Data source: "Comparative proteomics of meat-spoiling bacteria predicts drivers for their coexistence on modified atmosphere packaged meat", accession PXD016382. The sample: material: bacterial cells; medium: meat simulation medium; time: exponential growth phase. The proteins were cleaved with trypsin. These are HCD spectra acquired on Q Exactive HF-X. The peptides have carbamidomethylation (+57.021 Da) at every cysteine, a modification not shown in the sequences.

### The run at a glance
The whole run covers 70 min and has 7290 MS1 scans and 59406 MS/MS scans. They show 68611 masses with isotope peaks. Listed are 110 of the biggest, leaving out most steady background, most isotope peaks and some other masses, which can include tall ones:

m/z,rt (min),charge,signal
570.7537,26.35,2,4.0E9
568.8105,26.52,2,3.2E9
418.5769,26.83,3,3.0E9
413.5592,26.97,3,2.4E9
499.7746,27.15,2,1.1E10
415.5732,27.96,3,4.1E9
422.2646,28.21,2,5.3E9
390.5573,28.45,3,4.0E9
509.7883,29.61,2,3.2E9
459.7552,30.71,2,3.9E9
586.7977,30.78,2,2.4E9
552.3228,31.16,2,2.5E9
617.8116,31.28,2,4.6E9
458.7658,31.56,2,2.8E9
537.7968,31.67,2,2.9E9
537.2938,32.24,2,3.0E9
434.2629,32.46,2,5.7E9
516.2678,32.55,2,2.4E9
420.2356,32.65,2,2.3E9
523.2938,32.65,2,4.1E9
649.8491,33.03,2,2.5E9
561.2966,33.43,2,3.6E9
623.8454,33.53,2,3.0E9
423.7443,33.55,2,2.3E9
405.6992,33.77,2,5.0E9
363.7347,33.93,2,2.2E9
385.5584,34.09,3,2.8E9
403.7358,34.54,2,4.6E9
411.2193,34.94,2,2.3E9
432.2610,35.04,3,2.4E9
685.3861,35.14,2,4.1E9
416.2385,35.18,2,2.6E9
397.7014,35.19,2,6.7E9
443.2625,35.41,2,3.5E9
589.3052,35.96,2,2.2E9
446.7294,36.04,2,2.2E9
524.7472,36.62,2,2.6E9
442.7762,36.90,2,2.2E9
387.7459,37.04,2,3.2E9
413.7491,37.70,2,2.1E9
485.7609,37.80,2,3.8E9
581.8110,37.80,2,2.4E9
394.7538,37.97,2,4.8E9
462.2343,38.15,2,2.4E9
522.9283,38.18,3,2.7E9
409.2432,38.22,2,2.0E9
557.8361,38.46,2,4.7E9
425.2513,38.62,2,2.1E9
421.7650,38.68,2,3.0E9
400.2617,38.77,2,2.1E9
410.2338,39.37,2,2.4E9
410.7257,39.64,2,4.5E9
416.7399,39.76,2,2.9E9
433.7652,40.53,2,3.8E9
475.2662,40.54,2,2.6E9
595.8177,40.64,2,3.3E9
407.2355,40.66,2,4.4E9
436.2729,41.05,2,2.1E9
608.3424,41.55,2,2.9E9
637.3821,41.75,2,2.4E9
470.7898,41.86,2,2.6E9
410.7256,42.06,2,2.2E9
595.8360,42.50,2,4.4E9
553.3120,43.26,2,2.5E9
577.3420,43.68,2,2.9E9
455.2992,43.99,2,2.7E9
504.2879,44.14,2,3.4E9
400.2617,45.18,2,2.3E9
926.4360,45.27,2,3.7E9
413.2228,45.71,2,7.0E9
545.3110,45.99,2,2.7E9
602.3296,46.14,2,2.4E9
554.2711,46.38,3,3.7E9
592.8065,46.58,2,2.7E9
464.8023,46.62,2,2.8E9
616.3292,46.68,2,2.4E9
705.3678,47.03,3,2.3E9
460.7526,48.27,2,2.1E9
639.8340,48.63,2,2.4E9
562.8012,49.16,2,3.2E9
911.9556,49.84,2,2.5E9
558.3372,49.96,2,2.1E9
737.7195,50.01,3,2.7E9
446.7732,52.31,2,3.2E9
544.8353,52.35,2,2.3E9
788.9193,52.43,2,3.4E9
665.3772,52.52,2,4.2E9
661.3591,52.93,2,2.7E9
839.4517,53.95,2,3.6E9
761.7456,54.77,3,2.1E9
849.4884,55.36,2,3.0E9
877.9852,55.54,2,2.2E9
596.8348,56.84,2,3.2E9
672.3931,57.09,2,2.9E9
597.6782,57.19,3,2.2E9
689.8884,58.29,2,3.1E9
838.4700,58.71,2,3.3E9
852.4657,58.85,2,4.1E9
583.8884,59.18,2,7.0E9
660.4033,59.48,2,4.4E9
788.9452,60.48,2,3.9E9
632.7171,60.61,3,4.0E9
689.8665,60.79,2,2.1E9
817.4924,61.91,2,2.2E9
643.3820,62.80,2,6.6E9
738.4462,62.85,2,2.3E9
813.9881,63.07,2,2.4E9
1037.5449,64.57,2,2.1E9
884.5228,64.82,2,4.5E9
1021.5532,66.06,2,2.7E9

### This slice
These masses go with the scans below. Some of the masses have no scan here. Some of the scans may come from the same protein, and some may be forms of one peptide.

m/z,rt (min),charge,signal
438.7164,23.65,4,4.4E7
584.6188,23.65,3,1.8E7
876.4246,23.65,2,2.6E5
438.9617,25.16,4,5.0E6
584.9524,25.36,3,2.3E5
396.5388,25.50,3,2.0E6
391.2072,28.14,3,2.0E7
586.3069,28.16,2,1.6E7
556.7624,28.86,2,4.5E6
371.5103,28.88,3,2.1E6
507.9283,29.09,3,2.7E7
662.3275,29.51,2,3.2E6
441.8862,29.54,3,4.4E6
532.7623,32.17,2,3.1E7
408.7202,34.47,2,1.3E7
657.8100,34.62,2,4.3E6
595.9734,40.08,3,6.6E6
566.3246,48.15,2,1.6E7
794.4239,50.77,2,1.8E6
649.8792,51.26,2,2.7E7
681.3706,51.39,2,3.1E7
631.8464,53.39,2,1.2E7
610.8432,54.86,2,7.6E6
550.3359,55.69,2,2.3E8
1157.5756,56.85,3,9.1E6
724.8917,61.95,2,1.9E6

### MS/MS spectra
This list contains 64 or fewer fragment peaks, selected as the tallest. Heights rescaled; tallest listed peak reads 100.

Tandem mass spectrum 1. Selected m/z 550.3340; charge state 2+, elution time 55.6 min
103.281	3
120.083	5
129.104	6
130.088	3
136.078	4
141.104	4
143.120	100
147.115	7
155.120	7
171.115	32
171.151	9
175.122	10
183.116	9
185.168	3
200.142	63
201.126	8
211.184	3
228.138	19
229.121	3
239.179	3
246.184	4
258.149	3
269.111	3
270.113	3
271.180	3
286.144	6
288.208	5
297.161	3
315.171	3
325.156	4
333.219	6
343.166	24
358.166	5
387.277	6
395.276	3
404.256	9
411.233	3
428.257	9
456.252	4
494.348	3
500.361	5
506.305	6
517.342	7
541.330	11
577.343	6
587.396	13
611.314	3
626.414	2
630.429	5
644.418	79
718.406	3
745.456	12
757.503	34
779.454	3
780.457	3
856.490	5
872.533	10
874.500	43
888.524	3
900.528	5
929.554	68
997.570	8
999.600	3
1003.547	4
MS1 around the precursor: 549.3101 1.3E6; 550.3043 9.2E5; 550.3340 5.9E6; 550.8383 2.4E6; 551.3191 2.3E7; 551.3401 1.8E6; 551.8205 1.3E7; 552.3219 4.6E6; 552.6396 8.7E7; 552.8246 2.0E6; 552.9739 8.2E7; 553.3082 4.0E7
Ion assignments:
- y1+ +R, 175.122
- y2+ +L, 288.208
- y3+ +V, 387.277
- y4+ +I, 500.361
- y5+ +S, 587.396
- y6+ +G, 644.418
- y7+ +I, 757.503
- y8+ +D, 872.533
- y9+ +G, 929.554
- b2+ +GI, 171.115
- b3+ +G, 228.138
- b4+ +D, 343.166
- b5+ +I, 456.252
- y2-NH3+, 271.180
- y6-H2O+, 626.414
- y8-NH3++, 428.257
- b4-H2O+, 325.156
- a2+, 143.120
- a3+, 200.142
- a4+, 315.171
- parent-H2O++, 541.330
- int. SI-H2O, 183.116
- int. SI, 201.126
- int. DI, 229.121
- int. IGS, 258.149
- int. IGD, 286.144
Sequence: GIGDIGSIVLR (prob. 99%)

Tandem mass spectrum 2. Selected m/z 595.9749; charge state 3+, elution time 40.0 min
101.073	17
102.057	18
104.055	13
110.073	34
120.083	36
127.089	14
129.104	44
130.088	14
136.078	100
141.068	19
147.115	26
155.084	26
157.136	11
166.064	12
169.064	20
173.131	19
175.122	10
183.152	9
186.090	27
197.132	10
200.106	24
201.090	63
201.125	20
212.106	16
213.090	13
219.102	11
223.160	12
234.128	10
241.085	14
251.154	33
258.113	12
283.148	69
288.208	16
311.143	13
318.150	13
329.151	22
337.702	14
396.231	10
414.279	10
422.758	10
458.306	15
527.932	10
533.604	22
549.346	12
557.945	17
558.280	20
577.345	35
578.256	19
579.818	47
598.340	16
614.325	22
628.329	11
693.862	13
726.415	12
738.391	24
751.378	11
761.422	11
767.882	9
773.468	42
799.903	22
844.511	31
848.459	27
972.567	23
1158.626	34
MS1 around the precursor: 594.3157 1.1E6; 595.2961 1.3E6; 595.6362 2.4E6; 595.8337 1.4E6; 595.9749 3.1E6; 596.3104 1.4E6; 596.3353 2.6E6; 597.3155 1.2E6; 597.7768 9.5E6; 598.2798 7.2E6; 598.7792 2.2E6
Ion assignments:
- y1+ +K, 147.115
- y7+, 761.422
- y8+ +S, 848.459
- y11+ +PNV, 1158.626
- y11++, 579.818
- y14++ +GPY, 738.391
- b2+ +YF, 311.143
- y1-H2O+, 129.104
- y1-NH3+, 130.088
- a2+, 283.148
- int. GPY, 318.150
- imm(E), 102.057
- imm(F), 120.083
- imm(Y), 136.078
Sequence: YFGPYPNVSAANETKK (prob. 90%)

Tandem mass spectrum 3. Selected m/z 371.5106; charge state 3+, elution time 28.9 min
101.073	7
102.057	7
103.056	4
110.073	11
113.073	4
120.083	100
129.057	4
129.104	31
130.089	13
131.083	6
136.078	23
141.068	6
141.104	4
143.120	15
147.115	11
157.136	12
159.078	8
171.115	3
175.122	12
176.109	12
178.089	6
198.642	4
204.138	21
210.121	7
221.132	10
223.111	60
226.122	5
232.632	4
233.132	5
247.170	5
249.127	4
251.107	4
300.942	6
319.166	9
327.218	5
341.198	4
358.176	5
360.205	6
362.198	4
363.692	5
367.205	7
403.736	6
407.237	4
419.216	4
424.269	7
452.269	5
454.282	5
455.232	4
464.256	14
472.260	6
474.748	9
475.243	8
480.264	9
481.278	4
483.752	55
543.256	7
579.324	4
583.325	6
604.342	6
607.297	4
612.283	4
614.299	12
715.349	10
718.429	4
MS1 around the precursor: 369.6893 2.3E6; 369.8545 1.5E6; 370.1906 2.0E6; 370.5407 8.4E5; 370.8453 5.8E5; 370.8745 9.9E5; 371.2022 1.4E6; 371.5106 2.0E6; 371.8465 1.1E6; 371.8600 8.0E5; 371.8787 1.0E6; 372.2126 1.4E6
Ion assignments:
- y1+ +K, 147.115
- y2+ +G, 204.138
- y3+ +N[+0.9840], 319.166
- y6+ +GTH, 614.299
- y7+ +T, 715.349
- y7++, 358.176
- b2+ +SY, 251.107
- y1-H2O+, 129.104
- y1-NH3+, 130.089
- a2+, 223.111
- int. TG-CO, 131.083
- int. TG-H2O, 141.068
- int. TG, 159.078
- int. FT-CO, 221.132
- int. FT, 249.127
- imm(H), 110.073
- imm(F), 120.083
- imm(Y), 136.078
Sequence: SYFTGTHN[+0.9840]GK (prob. 99%)

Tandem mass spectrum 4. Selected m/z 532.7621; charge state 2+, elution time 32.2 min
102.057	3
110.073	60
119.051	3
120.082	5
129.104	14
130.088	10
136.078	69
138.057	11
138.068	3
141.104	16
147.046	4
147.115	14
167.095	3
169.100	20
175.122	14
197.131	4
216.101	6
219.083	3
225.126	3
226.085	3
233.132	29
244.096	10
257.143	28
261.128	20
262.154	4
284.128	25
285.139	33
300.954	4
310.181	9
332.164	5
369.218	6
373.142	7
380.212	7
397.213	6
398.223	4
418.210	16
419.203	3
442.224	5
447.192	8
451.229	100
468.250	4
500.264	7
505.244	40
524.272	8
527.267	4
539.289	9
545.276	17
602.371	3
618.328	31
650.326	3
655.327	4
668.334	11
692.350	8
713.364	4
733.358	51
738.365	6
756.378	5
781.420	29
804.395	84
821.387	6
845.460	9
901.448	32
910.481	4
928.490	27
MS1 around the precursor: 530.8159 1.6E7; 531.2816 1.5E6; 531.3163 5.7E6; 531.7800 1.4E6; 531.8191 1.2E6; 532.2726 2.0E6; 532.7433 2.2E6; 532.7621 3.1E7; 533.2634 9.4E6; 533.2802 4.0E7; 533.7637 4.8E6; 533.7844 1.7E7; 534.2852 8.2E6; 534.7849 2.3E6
Ion assignments:
- y1+ +R, 175.122
- y4+ +GGE, 418.210
- y5+ +S, 505.244
- y6+ +L, 618.328
- y7+ +D, 733.358
- y8+ +A, 804.395
- y9+ +P, 901.448
- y9++, 451.229
- b2+ +YP, 261.128
- b3+ +A, 332.164
- b4+ +D, 447.192
- y9-H2O++, 442.224
- a2+, 233.132
- int. PA-CO, 141.104
- int. PA, 169.100
- int. GGE-H2O, 226.085
- int. GGE, 244.096
- int. PAD, 284.128
- int. PADL, 397.213
- imm(E), 102.057
- imm(Y), 136.078
Sequence: YPADLSGGER (prob. 99%)
Probable co-eluting peptide: HFIEAGTYK (2+), giving y1+ 147.115, b2+ 285.139, y2+ 310.181, b3+ 398.223, y4+ 468.250, b4+ 527.267, y5+ 539.289, b6+ 655.327, y6+ 668.334, b7+ 756.378, y7+ 781.420, y8+ 928.490

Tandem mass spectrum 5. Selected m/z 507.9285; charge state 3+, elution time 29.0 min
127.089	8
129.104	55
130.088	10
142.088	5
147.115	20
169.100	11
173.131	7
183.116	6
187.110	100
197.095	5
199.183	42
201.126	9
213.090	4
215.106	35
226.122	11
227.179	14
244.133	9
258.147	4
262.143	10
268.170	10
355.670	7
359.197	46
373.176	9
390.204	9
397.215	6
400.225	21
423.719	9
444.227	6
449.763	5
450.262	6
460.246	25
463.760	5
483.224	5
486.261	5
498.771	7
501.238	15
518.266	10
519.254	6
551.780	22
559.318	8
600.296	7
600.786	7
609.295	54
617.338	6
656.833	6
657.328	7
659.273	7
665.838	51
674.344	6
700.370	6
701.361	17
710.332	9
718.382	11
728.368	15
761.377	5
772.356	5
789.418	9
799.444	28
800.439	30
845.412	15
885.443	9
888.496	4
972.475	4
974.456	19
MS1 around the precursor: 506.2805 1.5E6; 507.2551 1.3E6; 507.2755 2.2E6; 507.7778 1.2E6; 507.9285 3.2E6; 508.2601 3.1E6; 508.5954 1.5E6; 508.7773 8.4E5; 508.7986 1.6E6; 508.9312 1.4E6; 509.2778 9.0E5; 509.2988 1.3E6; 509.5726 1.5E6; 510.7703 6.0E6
Ion assignments:
- y1+ +K, 147.115
- b2+ +KE, 258.147
- b3+ +N[+0.9840], 373.176
- b4+ +I, 486.261
- y1-H2O+, 129.104
- y1-NH3+, 130.088
- y3-CH4SO+, 359.197
Sequence: KEN[+0.9840]IELVSGQEM[+15.9949]K (prob. 35%); alternatively something unlisted (prob. 65%)

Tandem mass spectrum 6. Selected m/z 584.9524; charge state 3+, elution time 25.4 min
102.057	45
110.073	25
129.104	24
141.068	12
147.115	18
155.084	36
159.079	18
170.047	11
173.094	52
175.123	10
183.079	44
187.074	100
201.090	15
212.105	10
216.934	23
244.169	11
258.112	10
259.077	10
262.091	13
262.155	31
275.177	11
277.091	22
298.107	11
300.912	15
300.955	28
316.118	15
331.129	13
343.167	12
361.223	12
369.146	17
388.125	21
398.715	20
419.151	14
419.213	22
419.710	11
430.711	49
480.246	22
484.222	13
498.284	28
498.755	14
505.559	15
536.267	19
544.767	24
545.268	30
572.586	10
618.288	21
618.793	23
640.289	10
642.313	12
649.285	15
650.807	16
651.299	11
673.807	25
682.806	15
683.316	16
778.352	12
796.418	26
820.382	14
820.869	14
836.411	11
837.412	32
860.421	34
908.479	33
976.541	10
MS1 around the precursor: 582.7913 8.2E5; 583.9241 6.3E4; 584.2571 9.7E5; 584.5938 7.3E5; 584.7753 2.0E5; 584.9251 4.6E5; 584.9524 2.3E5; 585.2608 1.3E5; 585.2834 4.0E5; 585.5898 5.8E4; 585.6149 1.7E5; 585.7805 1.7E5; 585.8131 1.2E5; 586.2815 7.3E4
Ion assignments:
- y1+ +K, 147.115
- y2+ +Q, 275.177
- y7+, 778.352
- y12++, 649.285
- b8+, 837.412
- b8++, 419.213
- b11++ +HGG, 544.767
- y1-H2O+, 129.104
- y12-H2O++, 640.289
- b8-NH3+, 820.382
- imm(E), 102.057
- imm(H), 110.073
- b11++ 13C, 545.268
Sequence: LNNIHTSGHGGMEEQK picked at isotope +1 (prob. 35%); alternatively something unlisted (prob. 65%)

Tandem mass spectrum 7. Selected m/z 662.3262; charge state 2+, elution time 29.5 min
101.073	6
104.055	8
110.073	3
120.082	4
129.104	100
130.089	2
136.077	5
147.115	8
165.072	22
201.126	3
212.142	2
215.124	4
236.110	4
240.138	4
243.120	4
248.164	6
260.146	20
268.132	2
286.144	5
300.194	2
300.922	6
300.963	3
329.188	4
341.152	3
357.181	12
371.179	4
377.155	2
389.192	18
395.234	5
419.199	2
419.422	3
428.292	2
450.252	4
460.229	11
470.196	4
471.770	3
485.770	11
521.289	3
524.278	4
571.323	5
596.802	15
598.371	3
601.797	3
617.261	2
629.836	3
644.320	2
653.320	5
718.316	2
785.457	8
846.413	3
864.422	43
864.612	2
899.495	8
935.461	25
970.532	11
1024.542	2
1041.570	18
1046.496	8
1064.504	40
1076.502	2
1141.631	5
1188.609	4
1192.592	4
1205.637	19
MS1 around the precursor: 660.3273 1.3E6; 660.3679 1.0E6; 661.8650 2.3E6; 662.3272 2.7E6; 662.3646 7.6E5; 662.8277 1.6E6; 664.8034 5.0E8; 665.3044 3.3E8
Ion assignments:
- y1+ +K, 147.115
- y2+ +T, 248.164
- y3+ +F, 395.234
- y4+ +E, 524.278
- y5+ +E, 653.320
- y7+ +PN, 864.422
- y8+ +A, 935.461
- y9+ +E, 1064.504
- y10+ +K, 1192.592
- y10++, 596.802
- b2+ +MK, 260.146
- b3+ +E, 389.192
- b4+ +A, 460.229
- y1-H2O+, 129.104
- y1-NH3+, 130.089
- y7-H2O+, 846.413
- y9-H2O+, 1046.496
- b2-NH3+, 243.120
- b3-H2O+, 371.179
- int. KEA, 329.188
- int. PNE, 341.152
- int. PNEE, 470.196
- int. PNEEF, 617.261
- int. PNEEFT, 718.316
- imm(M), 104.055
- imm(F), 120.082
Sequence: MKEAPNEEFTK (prob. 99%)

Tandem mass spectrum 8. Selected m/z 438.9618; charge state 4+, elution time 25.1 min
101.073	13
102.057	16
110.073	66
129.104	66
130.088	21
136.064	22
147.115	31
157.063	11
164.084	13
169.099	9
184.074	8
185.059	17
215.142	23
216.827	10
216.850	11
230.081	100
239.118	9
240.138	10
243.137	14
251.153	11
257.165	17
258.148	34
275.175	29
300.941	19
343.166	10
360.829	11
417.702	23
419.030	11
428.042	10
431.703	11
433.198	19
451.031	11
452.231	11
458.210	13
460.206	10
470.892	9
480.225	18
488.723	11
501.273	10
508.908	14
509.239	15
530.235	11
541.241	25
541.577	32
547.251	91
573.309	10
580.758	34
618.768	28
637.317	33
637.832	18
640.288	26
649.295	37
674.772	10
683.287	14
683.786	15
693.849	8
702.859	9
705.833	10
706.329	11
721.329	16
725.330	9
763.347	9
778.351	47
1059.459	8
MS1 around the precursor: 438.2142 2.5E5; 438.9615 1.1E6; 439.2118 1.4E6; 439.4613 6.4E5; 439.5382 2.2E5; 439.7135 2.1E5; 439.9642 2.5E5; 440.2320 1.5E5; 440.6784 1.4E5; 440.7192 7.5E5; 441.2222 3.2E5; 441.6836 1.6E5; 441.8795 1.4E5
Ion assignments:
- y1+ +K, 147.115
- y2+ +Q, 275.175
- y6+, 721.329
- y7+ +G, 778.351
- y8++ +H, 458.210
- y10+ +SG, 1059.459
- y10++, 530.235
- y11++ +T, 580.758
- y12++ +H, 649.295
- y12+++, 433.198
- y13++ +I, 705.833
- y13+++, 470.892
- y14++ +N[+0.9840], 763.347
- y14+++, 509.239
- y15+++ +N, 547.251
- b3+ +LNN[+0.9840], 343.166
- y1-H2O+, 129.104
- y1-NH3+, 130.088
- y2-H2O+, 257.165
- y2-NH3+, 258.148
- y12-H2O++, 640.288
- int. NN[+0.9840]IH, 480.225
- imm(Q), 101.073
- imm(E), 102.057
- imm(H), 110.073
- y13++ 13C, 706.329
Sequence: LNN[+0.9840]IHTSGHGGMEEQK (prob. 60%); alternatively LN[+0.9840]NIHTSGHGGMEEQK (prob. 40%)
The fragments leave the site open.

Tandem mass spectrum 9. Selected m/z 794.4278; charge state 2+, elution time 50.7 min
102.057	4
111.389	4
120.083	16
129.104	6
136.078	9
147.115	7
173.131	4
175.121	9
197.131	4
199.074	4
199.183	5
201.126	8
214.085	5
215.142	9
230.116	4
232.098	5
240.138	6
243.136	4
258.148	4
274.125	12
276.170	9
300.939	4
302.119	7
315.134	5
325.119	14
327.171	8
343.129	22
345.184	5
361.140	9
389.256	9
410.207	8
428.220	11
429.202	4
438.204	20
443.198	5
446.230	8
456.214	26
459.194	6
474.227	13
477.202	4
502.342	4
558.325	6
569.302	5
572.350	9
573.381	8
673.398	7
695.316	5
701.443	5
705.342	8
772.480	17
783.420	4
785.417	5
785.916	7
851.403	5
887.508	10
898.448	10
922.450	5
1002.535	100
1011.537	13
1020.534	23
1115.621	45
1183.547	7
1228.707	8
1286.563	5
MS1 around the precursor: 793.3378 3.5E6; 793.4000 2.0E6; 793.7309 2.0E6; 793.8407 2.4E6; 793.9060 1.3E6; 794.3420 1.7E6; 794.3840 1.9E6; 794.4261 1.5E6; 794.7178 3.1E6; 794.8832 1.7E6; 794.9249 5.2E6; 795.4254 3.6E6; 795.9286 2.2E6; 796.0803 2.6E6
Ion assignments:
- y1+ +R, 175.121
- y2+ +T, 276.170
- y3+ +I, 389.256
- y4+ +L, 502.342
- y5+ +A, 573.381
- y6+ +Q, 701.443
- y7+ +A, 772.480
- y8+ +D, 887.508
- b4+, 361.140
- b5+ +L, 474.227
- b2-H2O+, 199.074
- b4-H2O+, 343.129
- b5-H2O+, 456.214
- b6-H2O+, 569.302
- a1+, 102.057
- a5+, 446.230
- parent-NH3++, 785.916
- int. SGS-H2O, 214.085
- int. SGS, 232.098
- int. GSL-H2O, 240.138
- int. GSL, 258.148
- int. DAQ, 315.134
- int. SGSL, 345.184
Sequence: ESGSLINDAQALITR (prob. 90%)

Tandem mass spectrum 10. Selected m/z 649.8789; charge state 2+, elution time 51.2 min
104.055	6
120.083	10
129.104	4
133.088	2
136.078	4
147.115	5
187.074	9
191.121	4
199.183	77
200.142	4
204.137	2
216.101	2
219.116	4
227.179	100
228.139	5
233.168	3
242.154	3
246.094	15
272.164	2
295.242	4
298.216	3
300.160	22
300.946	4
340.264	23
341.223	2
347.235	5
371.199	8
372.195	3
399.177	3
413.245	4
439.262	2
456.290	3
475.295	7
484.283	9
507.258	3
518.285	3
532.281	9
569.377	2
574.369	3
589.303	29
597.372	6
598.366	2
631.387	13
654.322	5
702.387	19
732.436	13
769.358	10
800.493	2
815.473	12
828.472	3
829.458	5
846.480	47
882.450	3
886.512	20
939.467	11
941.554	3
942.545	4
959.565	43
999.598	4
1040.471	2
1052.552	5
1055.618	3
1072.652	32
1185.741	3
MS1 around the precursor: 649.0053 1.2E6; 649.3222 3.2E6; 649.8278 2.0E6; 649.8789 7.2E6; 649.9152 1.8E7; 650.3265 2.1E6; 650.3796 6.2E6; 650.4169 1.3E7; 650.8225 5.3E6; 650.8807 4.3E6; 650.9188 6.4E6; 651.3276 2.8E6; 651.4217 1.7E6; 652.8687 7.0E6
Ion assignments:
- y1+ +K, 147.115
- y2+ +G, 204.137
- y6+, 532.281
- y7+ +G, 589.303
- y8+ +I, 702.387
- y9+ +I, 815.473
- y10+ +A, 886.512
- y11+ +I, 999.598
- b2+ +GE, 187.074
- b3+ +L, 300.160
- b4+ +I, 413.245
- b5+ +A, 484.283
- b6+ +I, 597.372
- y1-H2O+, 129.104
- a3+, 272.164
- a5+, 456.290
- a6+, 569.377
- int. LIA, 298.216
Sequence: GELIAIIGPSGSGK (prob. 99%)
Probable co-eluting peptide: ILIINTGVQSIK (2+), giving b2+ 227.179, b3+ 340.264, y3+ 347.235, y4+ 475.295, y6+ 631.387, y7+ 732.436, y8+ 846.480, y9+ 959.565, y10+ 1072.652, y11+ 1185.741

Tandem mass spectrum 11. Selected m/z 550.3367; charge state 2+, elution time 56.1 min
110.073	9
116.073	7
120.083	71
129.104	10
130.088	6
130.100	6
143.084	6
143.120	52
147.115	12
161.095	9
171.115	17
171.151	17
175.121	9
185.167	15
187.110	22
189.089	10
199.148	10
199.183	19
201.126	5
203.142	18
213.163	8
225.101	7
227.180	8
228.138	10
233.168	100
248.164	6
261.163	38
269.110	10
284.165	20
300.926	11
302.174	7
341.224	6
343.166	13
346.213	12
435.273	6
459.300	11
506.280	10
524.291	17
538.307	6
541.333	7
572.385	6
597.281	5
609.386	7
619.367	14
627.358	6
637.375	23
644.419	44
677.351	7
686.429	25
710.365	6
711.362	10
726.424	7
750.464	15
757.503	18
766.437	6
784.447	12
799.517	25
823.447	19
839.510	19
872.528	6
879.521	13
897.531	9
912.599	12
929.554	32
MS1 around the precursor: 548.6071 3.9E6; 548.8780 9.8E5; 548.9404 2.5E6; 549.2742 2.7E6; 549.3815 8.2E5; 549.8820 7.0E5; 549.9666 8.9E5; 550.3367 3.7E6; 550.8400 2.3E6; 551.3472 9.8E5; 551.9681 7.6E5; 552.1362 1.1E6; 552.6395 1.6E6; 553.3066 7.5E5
The same precursor as scan 1 and at about the same time. Shared peaks include that scan's b2+, b3+, b4+, y1+, y6+, y7+, y8+ and y9+.
Ion assignments:
- y1+ +R, 175.121
- y6+, 644.419
- y7+ +I, 757.503
- y8+ +D, 872.528
- y9+ +G, 929.554
- b2+ +GI, 171.115
- b3+ +G, 228.138
- b4+ +D, 343.166
- a2+, 143.120
- parent-H2O++, 541.333
Sequence: GIGDIGSIVLR (prob. 99%)

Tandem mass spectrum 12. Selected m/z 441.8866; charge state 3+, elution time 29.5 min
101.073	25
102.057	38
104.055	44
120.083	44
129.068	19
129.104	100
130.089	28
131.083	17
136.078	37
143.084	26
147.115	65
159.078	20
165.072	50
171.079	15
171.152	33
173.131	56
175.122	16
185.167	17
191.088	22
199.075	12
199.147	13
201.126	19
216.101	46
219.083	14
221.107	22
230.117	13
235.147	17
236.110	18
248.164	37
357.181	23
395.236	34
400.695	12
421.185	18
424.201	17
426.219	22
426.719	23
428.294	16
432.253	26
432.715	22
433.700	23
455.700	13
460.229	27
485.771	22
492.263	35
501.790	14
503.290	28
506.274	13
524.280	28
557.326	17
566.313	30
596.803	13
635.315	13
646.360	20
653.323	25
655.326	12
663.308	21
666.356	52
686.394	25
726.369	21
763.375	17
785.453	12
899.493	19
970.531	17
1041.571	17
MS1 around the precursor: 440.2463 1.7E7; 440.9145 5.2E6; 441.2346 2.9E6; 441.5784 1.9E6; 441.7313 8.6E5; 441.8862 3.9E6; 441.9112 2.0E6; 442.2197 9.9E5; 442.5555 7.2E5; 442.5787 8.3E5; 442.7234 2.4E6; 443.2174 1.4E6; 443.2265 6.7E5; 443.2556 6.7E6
The same neutral mass as scan 7, at another charge and at about the same time. The peaks in common include scan 7's b4+, y1+, y2+, y3+, y4+, y5+ and y10++.
Ion assignments:
- y1+ +K, 147.115
- y2+ +T, 248.164
- y3+ +F, 395.236
- y4+ +E, 524.280
- y5+ +E, 653.323
- y7++ +PN, 432.715
- y10++ +KEA, 596.803
- b4+, 460.229
- y1-H2O+, 129.104
- y1-NH3+, 130.089
- y4-H2O+, 506.274
- y5-H2O+, 635.315
- y7-NH3++, 424.201
- imm(E), 102.057
- imm(M), 104.055
- imm(F), 120.083
Sequence: MKEAPNEEFTK (prob. 99%)

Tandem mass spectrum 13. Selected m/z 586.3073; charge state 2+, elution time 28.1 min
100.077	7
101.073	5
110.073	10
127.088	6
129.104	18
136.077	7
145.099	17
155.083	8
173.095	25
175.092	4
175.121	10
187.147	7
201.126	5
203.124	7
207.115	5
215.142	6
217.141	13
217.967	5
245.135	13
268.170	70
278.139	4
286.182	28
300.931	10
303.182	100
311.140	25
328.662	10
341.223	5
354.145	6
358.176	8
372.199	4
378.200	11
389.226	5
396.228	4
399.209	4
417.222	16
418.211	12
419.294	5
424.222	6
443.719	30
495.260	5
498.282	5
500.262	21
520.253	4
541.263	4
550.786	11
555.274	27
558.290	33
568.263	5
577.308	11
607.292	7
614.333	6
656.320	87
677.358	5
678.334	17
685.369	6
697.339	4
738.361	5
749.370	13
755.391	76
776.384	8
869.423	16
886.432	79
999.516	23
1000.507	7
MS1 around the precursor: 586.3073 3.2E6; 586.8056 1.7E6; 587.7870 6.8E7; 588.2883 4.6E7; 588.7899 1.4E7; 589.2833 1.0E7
Ion assignments:
- y1+ +R, 175.121
- y2+ +Q, 303.182
- y3+ +D, 418.211
- y4+ +H, 555.274
- y5+ +T, 656.320
- y5++, 328.662
- y6+ +V, 755.391
- y6++, 378.200
- y7+ +M, 886.432
- y7++, 443.719
- y8+ +I, 999.516
- y8++, 500.262
- y9++ +T, 550.786
- b2+ +AT, 173.095
- b3+ +I, 286.182
- b4+ +M, 417.222
- b8+, 869.423
- y6-NH3+, 738.361
- b2-H2O+, 155.083
- b3-H2O+, 268.170
- b4-H2O+, 399.209
- b5-H2O+, 498.282
- a2+, 145.099
- a4+, 389.226
- int. TI-CO, 187.147
- int. VT, 201.126
- int. TI, 215.142
- int. IM-CO, 217.141
- int. IM, 245.135
- int. THD, 354.145
- imm(Q), 101.073
- imm(H), 110.073
Sequence: ATIMVTHDQR (prob. 99%)

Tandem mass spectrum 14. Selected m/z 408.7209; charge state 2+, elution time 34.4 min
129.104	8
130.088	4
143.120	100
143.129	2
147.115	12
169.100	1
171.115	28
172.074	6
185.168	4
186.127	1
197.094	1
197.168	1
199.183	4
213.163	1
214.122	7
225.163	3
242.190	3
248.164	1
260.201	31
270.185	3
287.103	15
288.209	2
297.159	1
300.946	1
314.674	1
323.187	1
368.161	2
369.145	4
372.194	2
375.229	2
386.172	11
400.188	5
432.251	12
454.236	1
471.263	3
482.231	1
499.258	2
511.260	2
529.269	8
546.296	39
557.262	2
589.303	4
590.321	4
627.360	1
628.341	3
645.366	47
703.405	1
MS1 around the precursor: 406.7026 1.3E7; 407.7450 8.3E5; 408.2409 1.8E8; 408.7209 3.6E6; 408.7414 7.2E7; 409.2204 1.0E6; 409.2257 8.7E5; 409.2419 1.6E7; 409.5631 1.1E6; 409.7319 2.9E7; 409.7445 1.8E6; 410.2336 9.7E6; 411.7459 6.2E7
Ion assignments:
- y2+ +IR, 288.209
- y4+ +EE, 546.296
- b2+ +NV, 214.122
- b4+ +GE, 400.188
- y4-NH3+, 529.269
- b2-NH3+, 197.094
- a2+, 186.127
Sequence: NVGEEIR (prob. 85%); alternatively something unlisted (prob. 15%)

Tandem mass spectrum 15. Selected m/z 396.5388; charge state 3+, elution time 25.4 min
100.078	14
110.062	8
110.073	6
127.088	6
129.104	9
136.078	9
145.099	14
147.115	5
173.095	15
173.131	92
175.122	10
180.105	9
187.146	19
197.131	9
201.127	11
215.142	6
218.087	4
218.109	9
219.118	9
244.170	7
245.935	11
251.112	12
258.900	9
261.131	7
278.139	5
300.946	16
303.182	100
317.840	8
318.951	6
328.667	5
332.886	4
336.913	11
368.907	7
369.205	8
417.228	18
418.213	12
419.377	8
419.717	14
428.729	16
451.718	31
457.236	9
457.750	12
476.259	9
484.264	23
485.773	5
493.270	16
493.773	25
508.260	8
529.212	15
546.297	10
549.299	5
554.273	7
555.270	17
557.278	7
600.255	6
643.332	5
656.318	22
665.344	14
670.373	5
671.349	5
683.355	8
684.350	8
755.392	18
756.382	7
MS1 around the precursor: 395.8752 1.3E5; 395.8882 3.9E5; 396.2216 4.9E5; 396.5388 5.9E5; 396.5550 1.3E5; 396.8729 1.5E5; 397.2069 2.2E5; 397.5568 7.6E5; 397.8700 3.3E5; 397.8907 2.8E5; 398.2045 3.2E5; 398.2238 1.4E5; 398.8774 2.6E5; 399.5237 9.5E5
Relative to scan 13, this peptide measures about 15.99 Da heavier. The peaks in common include that scan's b2+, y1+, y2+, y3+, y4+, y5+, y5++ and y6+. Shifted by that mass, divided by the ion's charge: that scan's y7++ to 451.718, y8++ to 508.260.
Ion assignments:
- y1+ +R, 175.122
- y2+ +Q, 303.182
- y3+ +D, 418.213
- y4+ +H, 555.270
- y4++, 278.139
- y5+ +T, 656.318
- y5++, 328.667
- y6+ +V, 755.392
- y7++ +M[+15.9949], 451.718
- y8++ +I, 508.260
- b2+ +AT, 173.095
- y7-CH4SO++, 419.717
- y8-CH4SO++, 476.259
- a2+, 145.099
- imm(H), 110.073
Sequence: ATIM[+15.9949]VTHDQR (prob. 99%)

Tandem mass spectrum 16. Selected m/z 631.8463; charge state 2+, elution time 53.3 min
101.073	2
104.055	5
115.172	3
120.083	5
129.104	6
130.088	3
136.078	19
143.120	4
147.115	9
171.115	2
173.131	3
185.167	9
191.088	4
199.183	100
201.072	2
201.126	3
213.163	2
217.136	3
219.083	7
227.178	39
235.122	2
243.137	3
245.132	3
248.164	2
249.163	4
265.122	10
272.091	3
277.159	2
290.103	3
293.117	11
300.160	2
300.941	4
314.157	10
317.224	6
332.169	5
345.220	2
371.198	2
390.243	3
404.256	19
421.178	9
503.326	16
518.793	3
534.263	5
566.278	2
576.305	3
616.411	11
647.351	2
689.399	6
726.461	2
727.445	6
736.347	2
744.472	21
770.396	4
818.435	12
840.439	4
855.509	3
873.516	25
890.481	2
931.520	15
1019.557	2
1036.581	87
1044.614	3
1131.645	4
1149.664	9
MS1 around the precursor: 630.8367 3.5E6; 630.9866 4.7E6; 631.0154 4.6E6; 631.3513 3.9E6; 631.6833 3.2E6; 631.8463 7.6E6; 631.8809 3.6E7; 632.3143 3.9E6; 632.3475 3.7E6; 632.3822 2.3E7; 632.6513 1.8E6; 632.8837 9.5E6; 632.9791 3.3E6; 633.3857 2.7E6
Ion assignments:
- y1+ +K, 147.115
- y2+ +T, 248.164
- y5+ +NDV, 576.305
- y6+ +L, 689.399
- y7+ +E, 818.435
- y8+ +L, 931.520
- y9+ +I, 1044.614
- y10+ +S, 1131.645
- b2+ +MS, 219.083
- b3+ +I, 332.169
- y1-H2O+, 129.104
- y1-NH3+, 130.088
- b2-H2O+, 201.072
- b3-H2O+, 314.157
- a2+, 191.088
- imm(M), 104.055
Sequence: MSILELNDVTK (prob. 90%)
Probable co-eluting peptide: IIYEQIVSGLK (2+), giving b2+ 227.178, y3+ 317.224, b3+ 390.243, y4+ 404.256, y5+ 503.326, y6+ 616.411, b5+ 647.351, y7+ 744.472, y8+ 873.516, y9+ 1036.581, y10+ 1149.664

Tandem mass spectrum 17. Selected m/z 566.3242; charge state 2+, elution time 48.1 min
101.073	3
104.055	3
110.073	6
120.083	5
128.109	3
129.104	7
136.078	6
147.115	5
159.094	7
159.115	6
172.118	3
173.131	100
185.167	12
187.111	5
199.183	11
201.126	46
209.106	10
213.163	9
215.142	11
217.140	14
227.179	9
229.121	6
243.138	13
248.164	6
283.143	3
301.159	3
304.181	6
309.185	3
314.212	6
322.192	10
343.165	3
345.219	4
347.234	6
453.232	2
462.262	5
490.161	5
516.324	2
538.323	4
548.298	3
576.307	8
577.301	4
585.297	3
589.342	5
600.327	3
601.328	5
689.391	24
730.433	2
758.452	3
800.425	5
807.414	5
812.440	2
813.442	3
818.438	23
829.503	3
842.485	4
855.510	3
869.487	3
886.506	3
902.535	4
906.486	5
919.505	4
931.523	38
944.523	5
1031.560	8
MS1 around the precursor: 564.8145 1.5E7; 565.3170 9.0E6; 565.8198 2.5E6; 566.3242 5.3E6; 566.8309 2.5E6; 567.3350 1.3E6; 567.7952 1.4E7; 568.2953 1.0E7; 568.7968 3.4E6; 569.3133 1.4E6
Compared with scan 16, this peptide measures about 131.04 Da lighter. Recurring here: scan 16's y1+, y2+, y5+, y6+, y7+ and y8+. Shifted by that mass: that scan's b3+ to 201.126 (b2+ here).
Ion assignments:
- y1+ +K, 147.115
- y2+ +T, 248.164
- y3+ +V, 347.234
- y4+ +D, 462.262
- y5+ +N, 576.307
- y6+ +L, 689.391
- y7+ +E, 818.438
- y8+ +L, 931.523
- b2+ +SI, 201.126
- b3+ +L, 314.212
- y1-H2O+, 129.104
- y7-H2O+, 800.425
- a2+, 173.131
- int. LE-CO, 215.142
- int. LE, 243.138
- int. LND, 343.165
Sequence: SILELNDVTK (prob. 99%)
Probable co-eluting peptide: LLVAM[+15.9949]PFPTK (2+), giving b2+ 227.179, y3+ 345.219, y5+ 589.342, y7+ 807.414, y8+ 906.486

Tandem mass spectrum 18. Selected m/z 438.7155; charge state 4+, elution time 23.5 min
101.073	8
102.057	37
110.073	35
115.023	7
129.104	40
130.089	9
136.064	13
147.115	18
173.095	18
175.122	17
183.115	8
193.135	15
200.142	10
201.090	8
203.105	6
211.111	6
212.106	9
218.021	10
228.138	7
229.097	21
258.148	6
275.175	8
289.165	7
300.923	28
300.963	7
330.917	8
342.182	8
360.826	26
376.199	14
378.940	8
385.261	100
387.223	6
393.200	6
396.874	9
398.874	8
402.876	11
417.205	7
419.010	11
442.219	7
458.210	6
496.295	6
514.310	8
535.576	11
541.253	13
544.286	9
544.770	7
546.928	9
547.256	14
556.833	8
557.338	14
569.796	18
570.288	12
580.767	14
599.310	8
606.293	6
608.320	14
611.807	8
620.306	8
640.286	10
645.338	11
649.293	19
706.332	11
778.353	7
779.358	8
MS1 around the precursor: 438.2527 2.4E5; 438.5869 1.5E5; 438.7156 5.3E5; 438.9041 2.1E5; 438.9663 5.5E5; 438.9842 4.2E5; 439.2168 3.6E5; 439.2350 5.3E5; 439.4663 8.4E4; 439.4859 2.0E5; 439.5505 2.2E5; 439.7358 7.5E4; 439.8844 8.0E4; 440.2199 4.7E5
Ion assignments:
- y1+ +K, 147.115
- y2+ +Q, 275.175
- y7+, 778.353
- y8++ +H, 458.210
- y11++ +TSG, 580.767
- y12++ +H, 649.293
- y15+++ +NNI, 546.928
- b2+ +LN, 228.138
- b3+ +N, 342.182
- b11++, 544.770
- y1-H2O+, 129.104
- y1-NH3+, 130.089
- y2-NH3+, 258.148
- y12-H2O++, 640.286
- b2-NH3+, 211.111
- a2+, 200.142
- imm(Q), 101.073
- imm(E), 102.057
- imm(H), 110.073
Sequence: LNNIHTSGHGGMEEQK (prob. 99%)

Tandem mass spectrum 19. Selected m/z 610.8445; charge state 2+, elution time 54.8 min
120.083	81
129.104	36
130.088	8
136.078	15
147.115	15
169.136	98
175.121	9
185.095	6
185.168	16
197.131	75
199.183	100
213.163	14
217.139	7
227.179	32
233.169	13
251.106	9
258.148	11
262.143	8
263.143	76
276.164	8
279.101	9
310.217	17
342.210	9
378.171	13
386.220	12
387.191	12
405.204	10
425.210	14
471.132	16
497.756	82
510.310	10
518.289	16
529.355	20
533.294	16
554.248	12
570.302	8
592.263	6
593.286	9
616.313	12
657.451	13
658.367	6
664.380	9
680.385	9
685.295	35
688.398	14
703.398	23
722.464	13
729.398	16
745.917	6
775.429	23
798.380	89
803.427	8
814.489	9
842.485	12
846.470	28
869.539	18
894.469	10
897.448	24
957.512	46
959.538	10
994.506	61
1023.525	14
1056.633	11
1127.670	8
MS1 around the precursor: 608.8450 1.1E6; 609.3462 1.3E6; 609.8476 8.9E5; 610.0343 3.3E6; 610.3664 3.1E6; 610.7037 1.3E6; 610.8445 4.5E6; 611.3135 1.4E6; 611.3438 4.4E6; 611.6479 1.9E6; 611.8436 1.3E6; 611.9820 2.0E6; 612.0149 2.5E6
Ion assignments:
- y1+ +K, 147.115
- y2+ +D, 262.143
- y3+ +Y, 425.210
- y4+ +E, 554.248
- y5+ +M, 685.295
- y6+ +I, 798.380
- y7+ +V, 897.448
- y8+ +P, 994.506
- y8++, 497.756
- b2+ +LL, 227.179
- b8+, 959.538
- y1-H2O+, 129.104
- y1-NH3+, 130.088
- a2+, 199.183
- int. LPV, 310.217
- int. PVIME, 570.302
- imm(Y), 136.078
Sequence: LLPVIMEYDK (prob. 99%)

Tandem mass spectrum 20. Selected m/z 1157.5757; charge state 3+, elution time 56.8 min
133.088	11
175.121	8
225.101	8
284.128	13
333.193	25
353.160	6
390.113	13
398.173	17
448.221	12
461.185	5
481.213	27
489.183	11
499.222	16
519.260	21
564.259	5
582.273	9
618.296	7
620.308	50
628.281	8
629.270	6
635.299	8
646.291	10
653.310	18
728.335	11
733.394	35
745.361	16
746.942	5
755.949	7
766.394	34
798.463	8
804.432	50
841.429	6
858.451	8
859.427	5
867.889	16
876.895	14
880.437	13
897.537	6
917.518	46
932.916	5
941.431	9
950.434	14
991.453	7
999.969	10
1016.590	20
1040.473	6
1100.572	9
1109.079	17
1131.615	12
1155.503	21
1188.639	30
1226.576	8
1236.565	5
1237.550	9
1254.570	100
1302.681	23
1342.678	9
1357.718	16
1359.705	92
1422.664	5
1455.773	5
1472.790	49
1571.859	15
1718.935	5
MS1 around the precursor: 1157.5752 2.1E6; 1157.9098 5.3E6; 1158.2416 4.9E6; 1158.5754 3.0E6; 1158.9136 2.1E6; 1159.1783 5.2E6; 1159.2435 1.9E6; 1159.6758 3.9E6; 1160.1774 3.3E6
Ion assignments:
- y1+ +R, 175.121
- y3+ +SA, 333.193
- y4+ +D, 448.221
- y5+ +A, 519.260
- y6+ +T, 620.308
- y7+ +L, 733.394
- y8+ +A, 804.432
- y9+ +L, 917.518
- y10+ +V, 1016.590
- y11+ +D, 1131.615
- y12+ +G, 1188.639
- y13+ +N, 1302.681
- y14+ +G, 1359.705
- y15+ +L, 1472.790
- y16+ +V, 1571.859
- y17+ +F, 1718.935
- y22++, 1109.079
- b2+ +SH, 225.101
- b3+ +Q, 353.160
- b5+ +QT, 582.273
- b6+ +A, 653.310
- b7+ +I, 766.394
- b8+ +N, 880.437
- b9+ +C, 1040.473
- b10+ +D, 1155.503
- b11+ +V, 1254.570
- b13+ +PA, 1422.664
- b16++ +DNT, 876.895
- b17++ +F, 950.434
- b18++ +V, 999.969
- y14-NH3+, 1342.678
- y15-NH3+, 1455.773
- y22-NH3++, 1100.572
- b5-H2O+, 564.259
- b6-H2O+, 635.299
- b11-H2O+, 1236.565
- b11-NH3+, 1237.550
- b16-H2O++, 867.889
- b17-H2O++, 941.431
- b18-NH3++, 991.453
- a11+, 1226.576
- int. PAD, 284.128
- int. NCD, 390.113
- int. PADN, 398.173
- int. NCDV, 489.183
- int. PADNT, 499.222
- int. PADNTF, 646.291
Sequence: SHQQTAINCDVPADNTFVLGNGDVLALTADSAR (prob. 99%)

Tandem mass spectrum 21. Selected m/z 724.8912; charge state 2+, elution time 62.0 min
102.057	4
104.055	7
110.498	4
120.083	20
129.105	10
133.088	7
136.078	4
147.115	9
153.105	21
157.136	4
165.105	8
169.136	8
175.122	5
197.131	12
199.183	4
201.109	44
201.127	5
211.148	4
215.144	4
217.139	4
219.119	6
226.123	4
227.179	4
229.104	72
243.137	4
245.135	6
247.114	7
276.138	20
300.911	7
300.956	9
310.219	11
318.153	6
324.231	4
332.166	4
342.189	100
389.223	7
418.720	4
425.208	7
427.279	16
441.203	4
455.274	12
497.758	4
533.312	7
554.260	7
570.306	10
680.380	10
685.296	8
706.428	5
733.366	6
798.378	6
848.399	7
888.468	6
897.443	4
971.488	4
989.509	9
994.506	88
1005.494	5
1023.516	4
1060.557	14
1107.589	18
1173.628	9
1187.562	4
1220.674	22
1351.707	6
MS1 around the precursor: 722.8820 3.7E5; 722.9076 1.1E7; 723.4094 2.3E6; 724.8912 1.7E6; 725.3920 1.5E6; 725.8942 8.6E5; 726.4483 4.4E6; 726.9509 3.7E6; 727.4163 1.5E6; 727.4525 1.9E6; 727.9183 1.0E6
Against scan 19, the neutral mass is about 228.09 Da heavier. Recurring here: that scan's y1+, y3+, y4+, y5+, y6+, y7+, y8+ and y8++. Shifted by that mass: scan 19's b2+ to 455.274 (b4+ here).
Ion assignments:
- y1+ +K, 147.115
- y3+ +YD, 425.208
- y4+ +E, 554.260
- y5+ +M, 685.296
- y6+ +I, 798.378
- y7+ +V, 897.443
- y8+ +P, 994.506
- y8++, 497.758
- y9+ +L, 1107.589
- y10+ +L, 1220.674
- y11+ +M, 1351.707
- b2+ +PM, 229.104
- b3+ +L, 342.189
- b4+ +L, 455.274
- y1-H2O+, 129.105
- a2+, 201.109
- a4+, 427.279
- int. PV-CO, 169.136
- int. PV, 197.131
- int. LL-CO, 199.183
- int. LP, 211.148
- int. ML-CO, 217.139
- int. LL, 227.179
- int. ML, 245.135
- int. LPV, 310.219
- int. LLP, 324.231
- int. PVIME, 570.306
- int. PVIMEY, 733.366
- imm(E), 102.057
- imm(M), 104.055
- imm(Y), 136.078
Sequence: PMLLPVIMEYDK (prob. 99%)

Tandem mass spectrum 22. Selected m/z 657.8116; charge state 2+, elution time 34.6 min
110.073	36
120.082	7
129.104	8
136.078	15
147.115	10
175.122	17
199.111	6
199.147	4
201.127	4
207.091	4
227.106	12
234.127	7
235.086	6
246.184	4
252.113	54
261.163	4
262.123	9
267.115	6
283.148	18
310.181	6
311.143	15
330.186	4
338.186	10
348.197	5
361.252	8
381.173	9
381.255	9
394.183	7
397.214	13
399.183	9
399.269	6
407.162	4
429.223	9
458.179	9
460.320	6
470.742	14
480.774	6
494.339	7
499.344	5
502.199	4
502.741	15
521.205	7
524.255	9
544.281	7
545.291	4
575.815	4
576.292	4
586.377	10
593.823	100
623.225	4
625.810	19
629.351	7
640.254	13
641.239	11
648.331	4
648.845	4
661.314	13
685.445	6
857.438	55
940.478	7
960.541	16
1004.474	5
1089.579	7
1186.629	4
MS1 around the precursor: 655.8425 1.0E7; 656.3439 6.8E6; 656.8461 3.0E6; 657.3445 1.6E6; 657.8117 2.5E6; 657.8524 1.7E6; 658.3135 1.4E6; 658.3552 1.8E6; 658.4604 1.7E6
Ion assignments:
- y1+ +R, 175.122
- y2+ +Y, 338.186
- y4+ +GE, 524.255
- y5+ +H, 661.314
- y7+ +PV, 857.438
- y7++, 429.223
- y8+ +M[+15.9949], 1004.474
- y8++, 502.741
- b2+ +YF, 311.143
- b3+ +M[+15.9949], 458.179
- y8-CH4SO+, 940.478
- y8-CH4SO++, 470.742
- b3-CH4SO+, 394.183
- a2+, 283.148
- parent-CH4SO++, 625.810
- imm(H), 110.073
- imm(F), 120.082
- imm(Y), 136.078
Sequence: YFM[+15.9949]PVHGEYR (prob. 99%)

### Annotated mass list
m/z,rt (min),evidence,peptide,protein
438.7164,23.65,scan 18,LNNIHTSGHGGMEEQK,rnjA
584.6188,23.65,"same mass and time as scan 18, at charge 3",LNNIHTSGHGGMEEQK,rnjA
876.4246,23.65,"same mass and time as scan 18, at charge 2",LNNIHTSGHGGMEEQK,rnjA
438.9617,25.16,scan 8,LNN[+0.9840]IHTSGHGGMEEQK (site uncertain),rnjA
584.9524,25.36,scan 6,LNNIHTSGHGGMEEQK picked at isotope +1 (only a guess),"rnjA, if the peptide is right"
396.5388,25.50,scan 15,ATIM[+15.9949]VTHDQR,bceA
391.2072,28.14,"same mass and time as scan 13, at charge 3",ATIMVTHDQR,bceA
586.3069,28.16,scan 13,ATIMVTHDQR,bceA
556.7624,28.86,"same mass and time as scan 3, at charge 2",SYFTGTHN[+0.9840]GK,uvrC
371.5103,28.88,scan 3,SYFTGTHN[+0.9840]GK,uvrC
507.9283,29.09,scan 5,KEN[+0.9840]IELVSGQEM[+15.9949]K (only a guess),"Isopeptide-forming domain-containing fimbrial protein (A0AAW8RHR4), if the peptide is right"
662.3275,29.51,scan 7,MKEAPNEEFTK,uvrC
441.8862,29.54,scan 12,MKEAPNEEFTK,uvrC
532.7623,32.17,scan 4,YPADLSGGER,bceA
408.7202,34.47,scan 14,NVGEEIR,Isopeptide-forming domain-containing fimbrial protein (A0AAW8RHR4)
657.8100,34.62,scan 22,YFM[+15.9949]PVHGEYR,rnjA
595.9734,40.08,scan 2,YFGPYPNVSAANETKK,uvrC
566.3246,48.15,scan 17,SILELNDVTK,bceA
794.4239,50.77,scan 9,ESGSLINDAQALITR,rnjA
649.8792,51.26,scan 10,GELIAIIGPSGSGK,bceA
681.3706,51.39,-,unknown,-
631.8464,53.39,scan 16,MSILELNDVTK,bceA
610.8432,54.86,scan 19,LLPVIMEYDK,rnjA
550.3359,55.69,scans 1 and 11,GIGDIGSIVLR,rnjA
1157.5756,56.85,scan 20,SHQQTAINCDVPADNTFVLGNGDVLALTADSAR,rnjA
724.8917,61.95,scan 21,PMLLPVIMEYDK,rnjA

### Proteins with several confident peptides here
- Scans 1, 8, 9, 11, 18, 19, 20, 21 and 22: 7 peptides of Ribonuclease J (rnjA, A0A1D2KE14). These scans cover residues 360-375, 385-394, 398-430, 446-456, 496-510 and 547-558 of its 558 residues. Scan 6 may belong here too.
- Scans 2, 3, 7 and 12: 3 peptides of UvrABC system protein C (uvrC, A0A1D2JQY3). These scans cover residues 43-52, 125-140 and 563-573 of its 590 residues.
- Scans 4, 10, 13, 15, 16 and 17: 5 peptides of Putative hemin import ATP-binding protein HrtA (bceA, A0A1D2KUT7). These scans cover residues 1-11, 33-46, 138-147 and 194-203 of its 222 residues.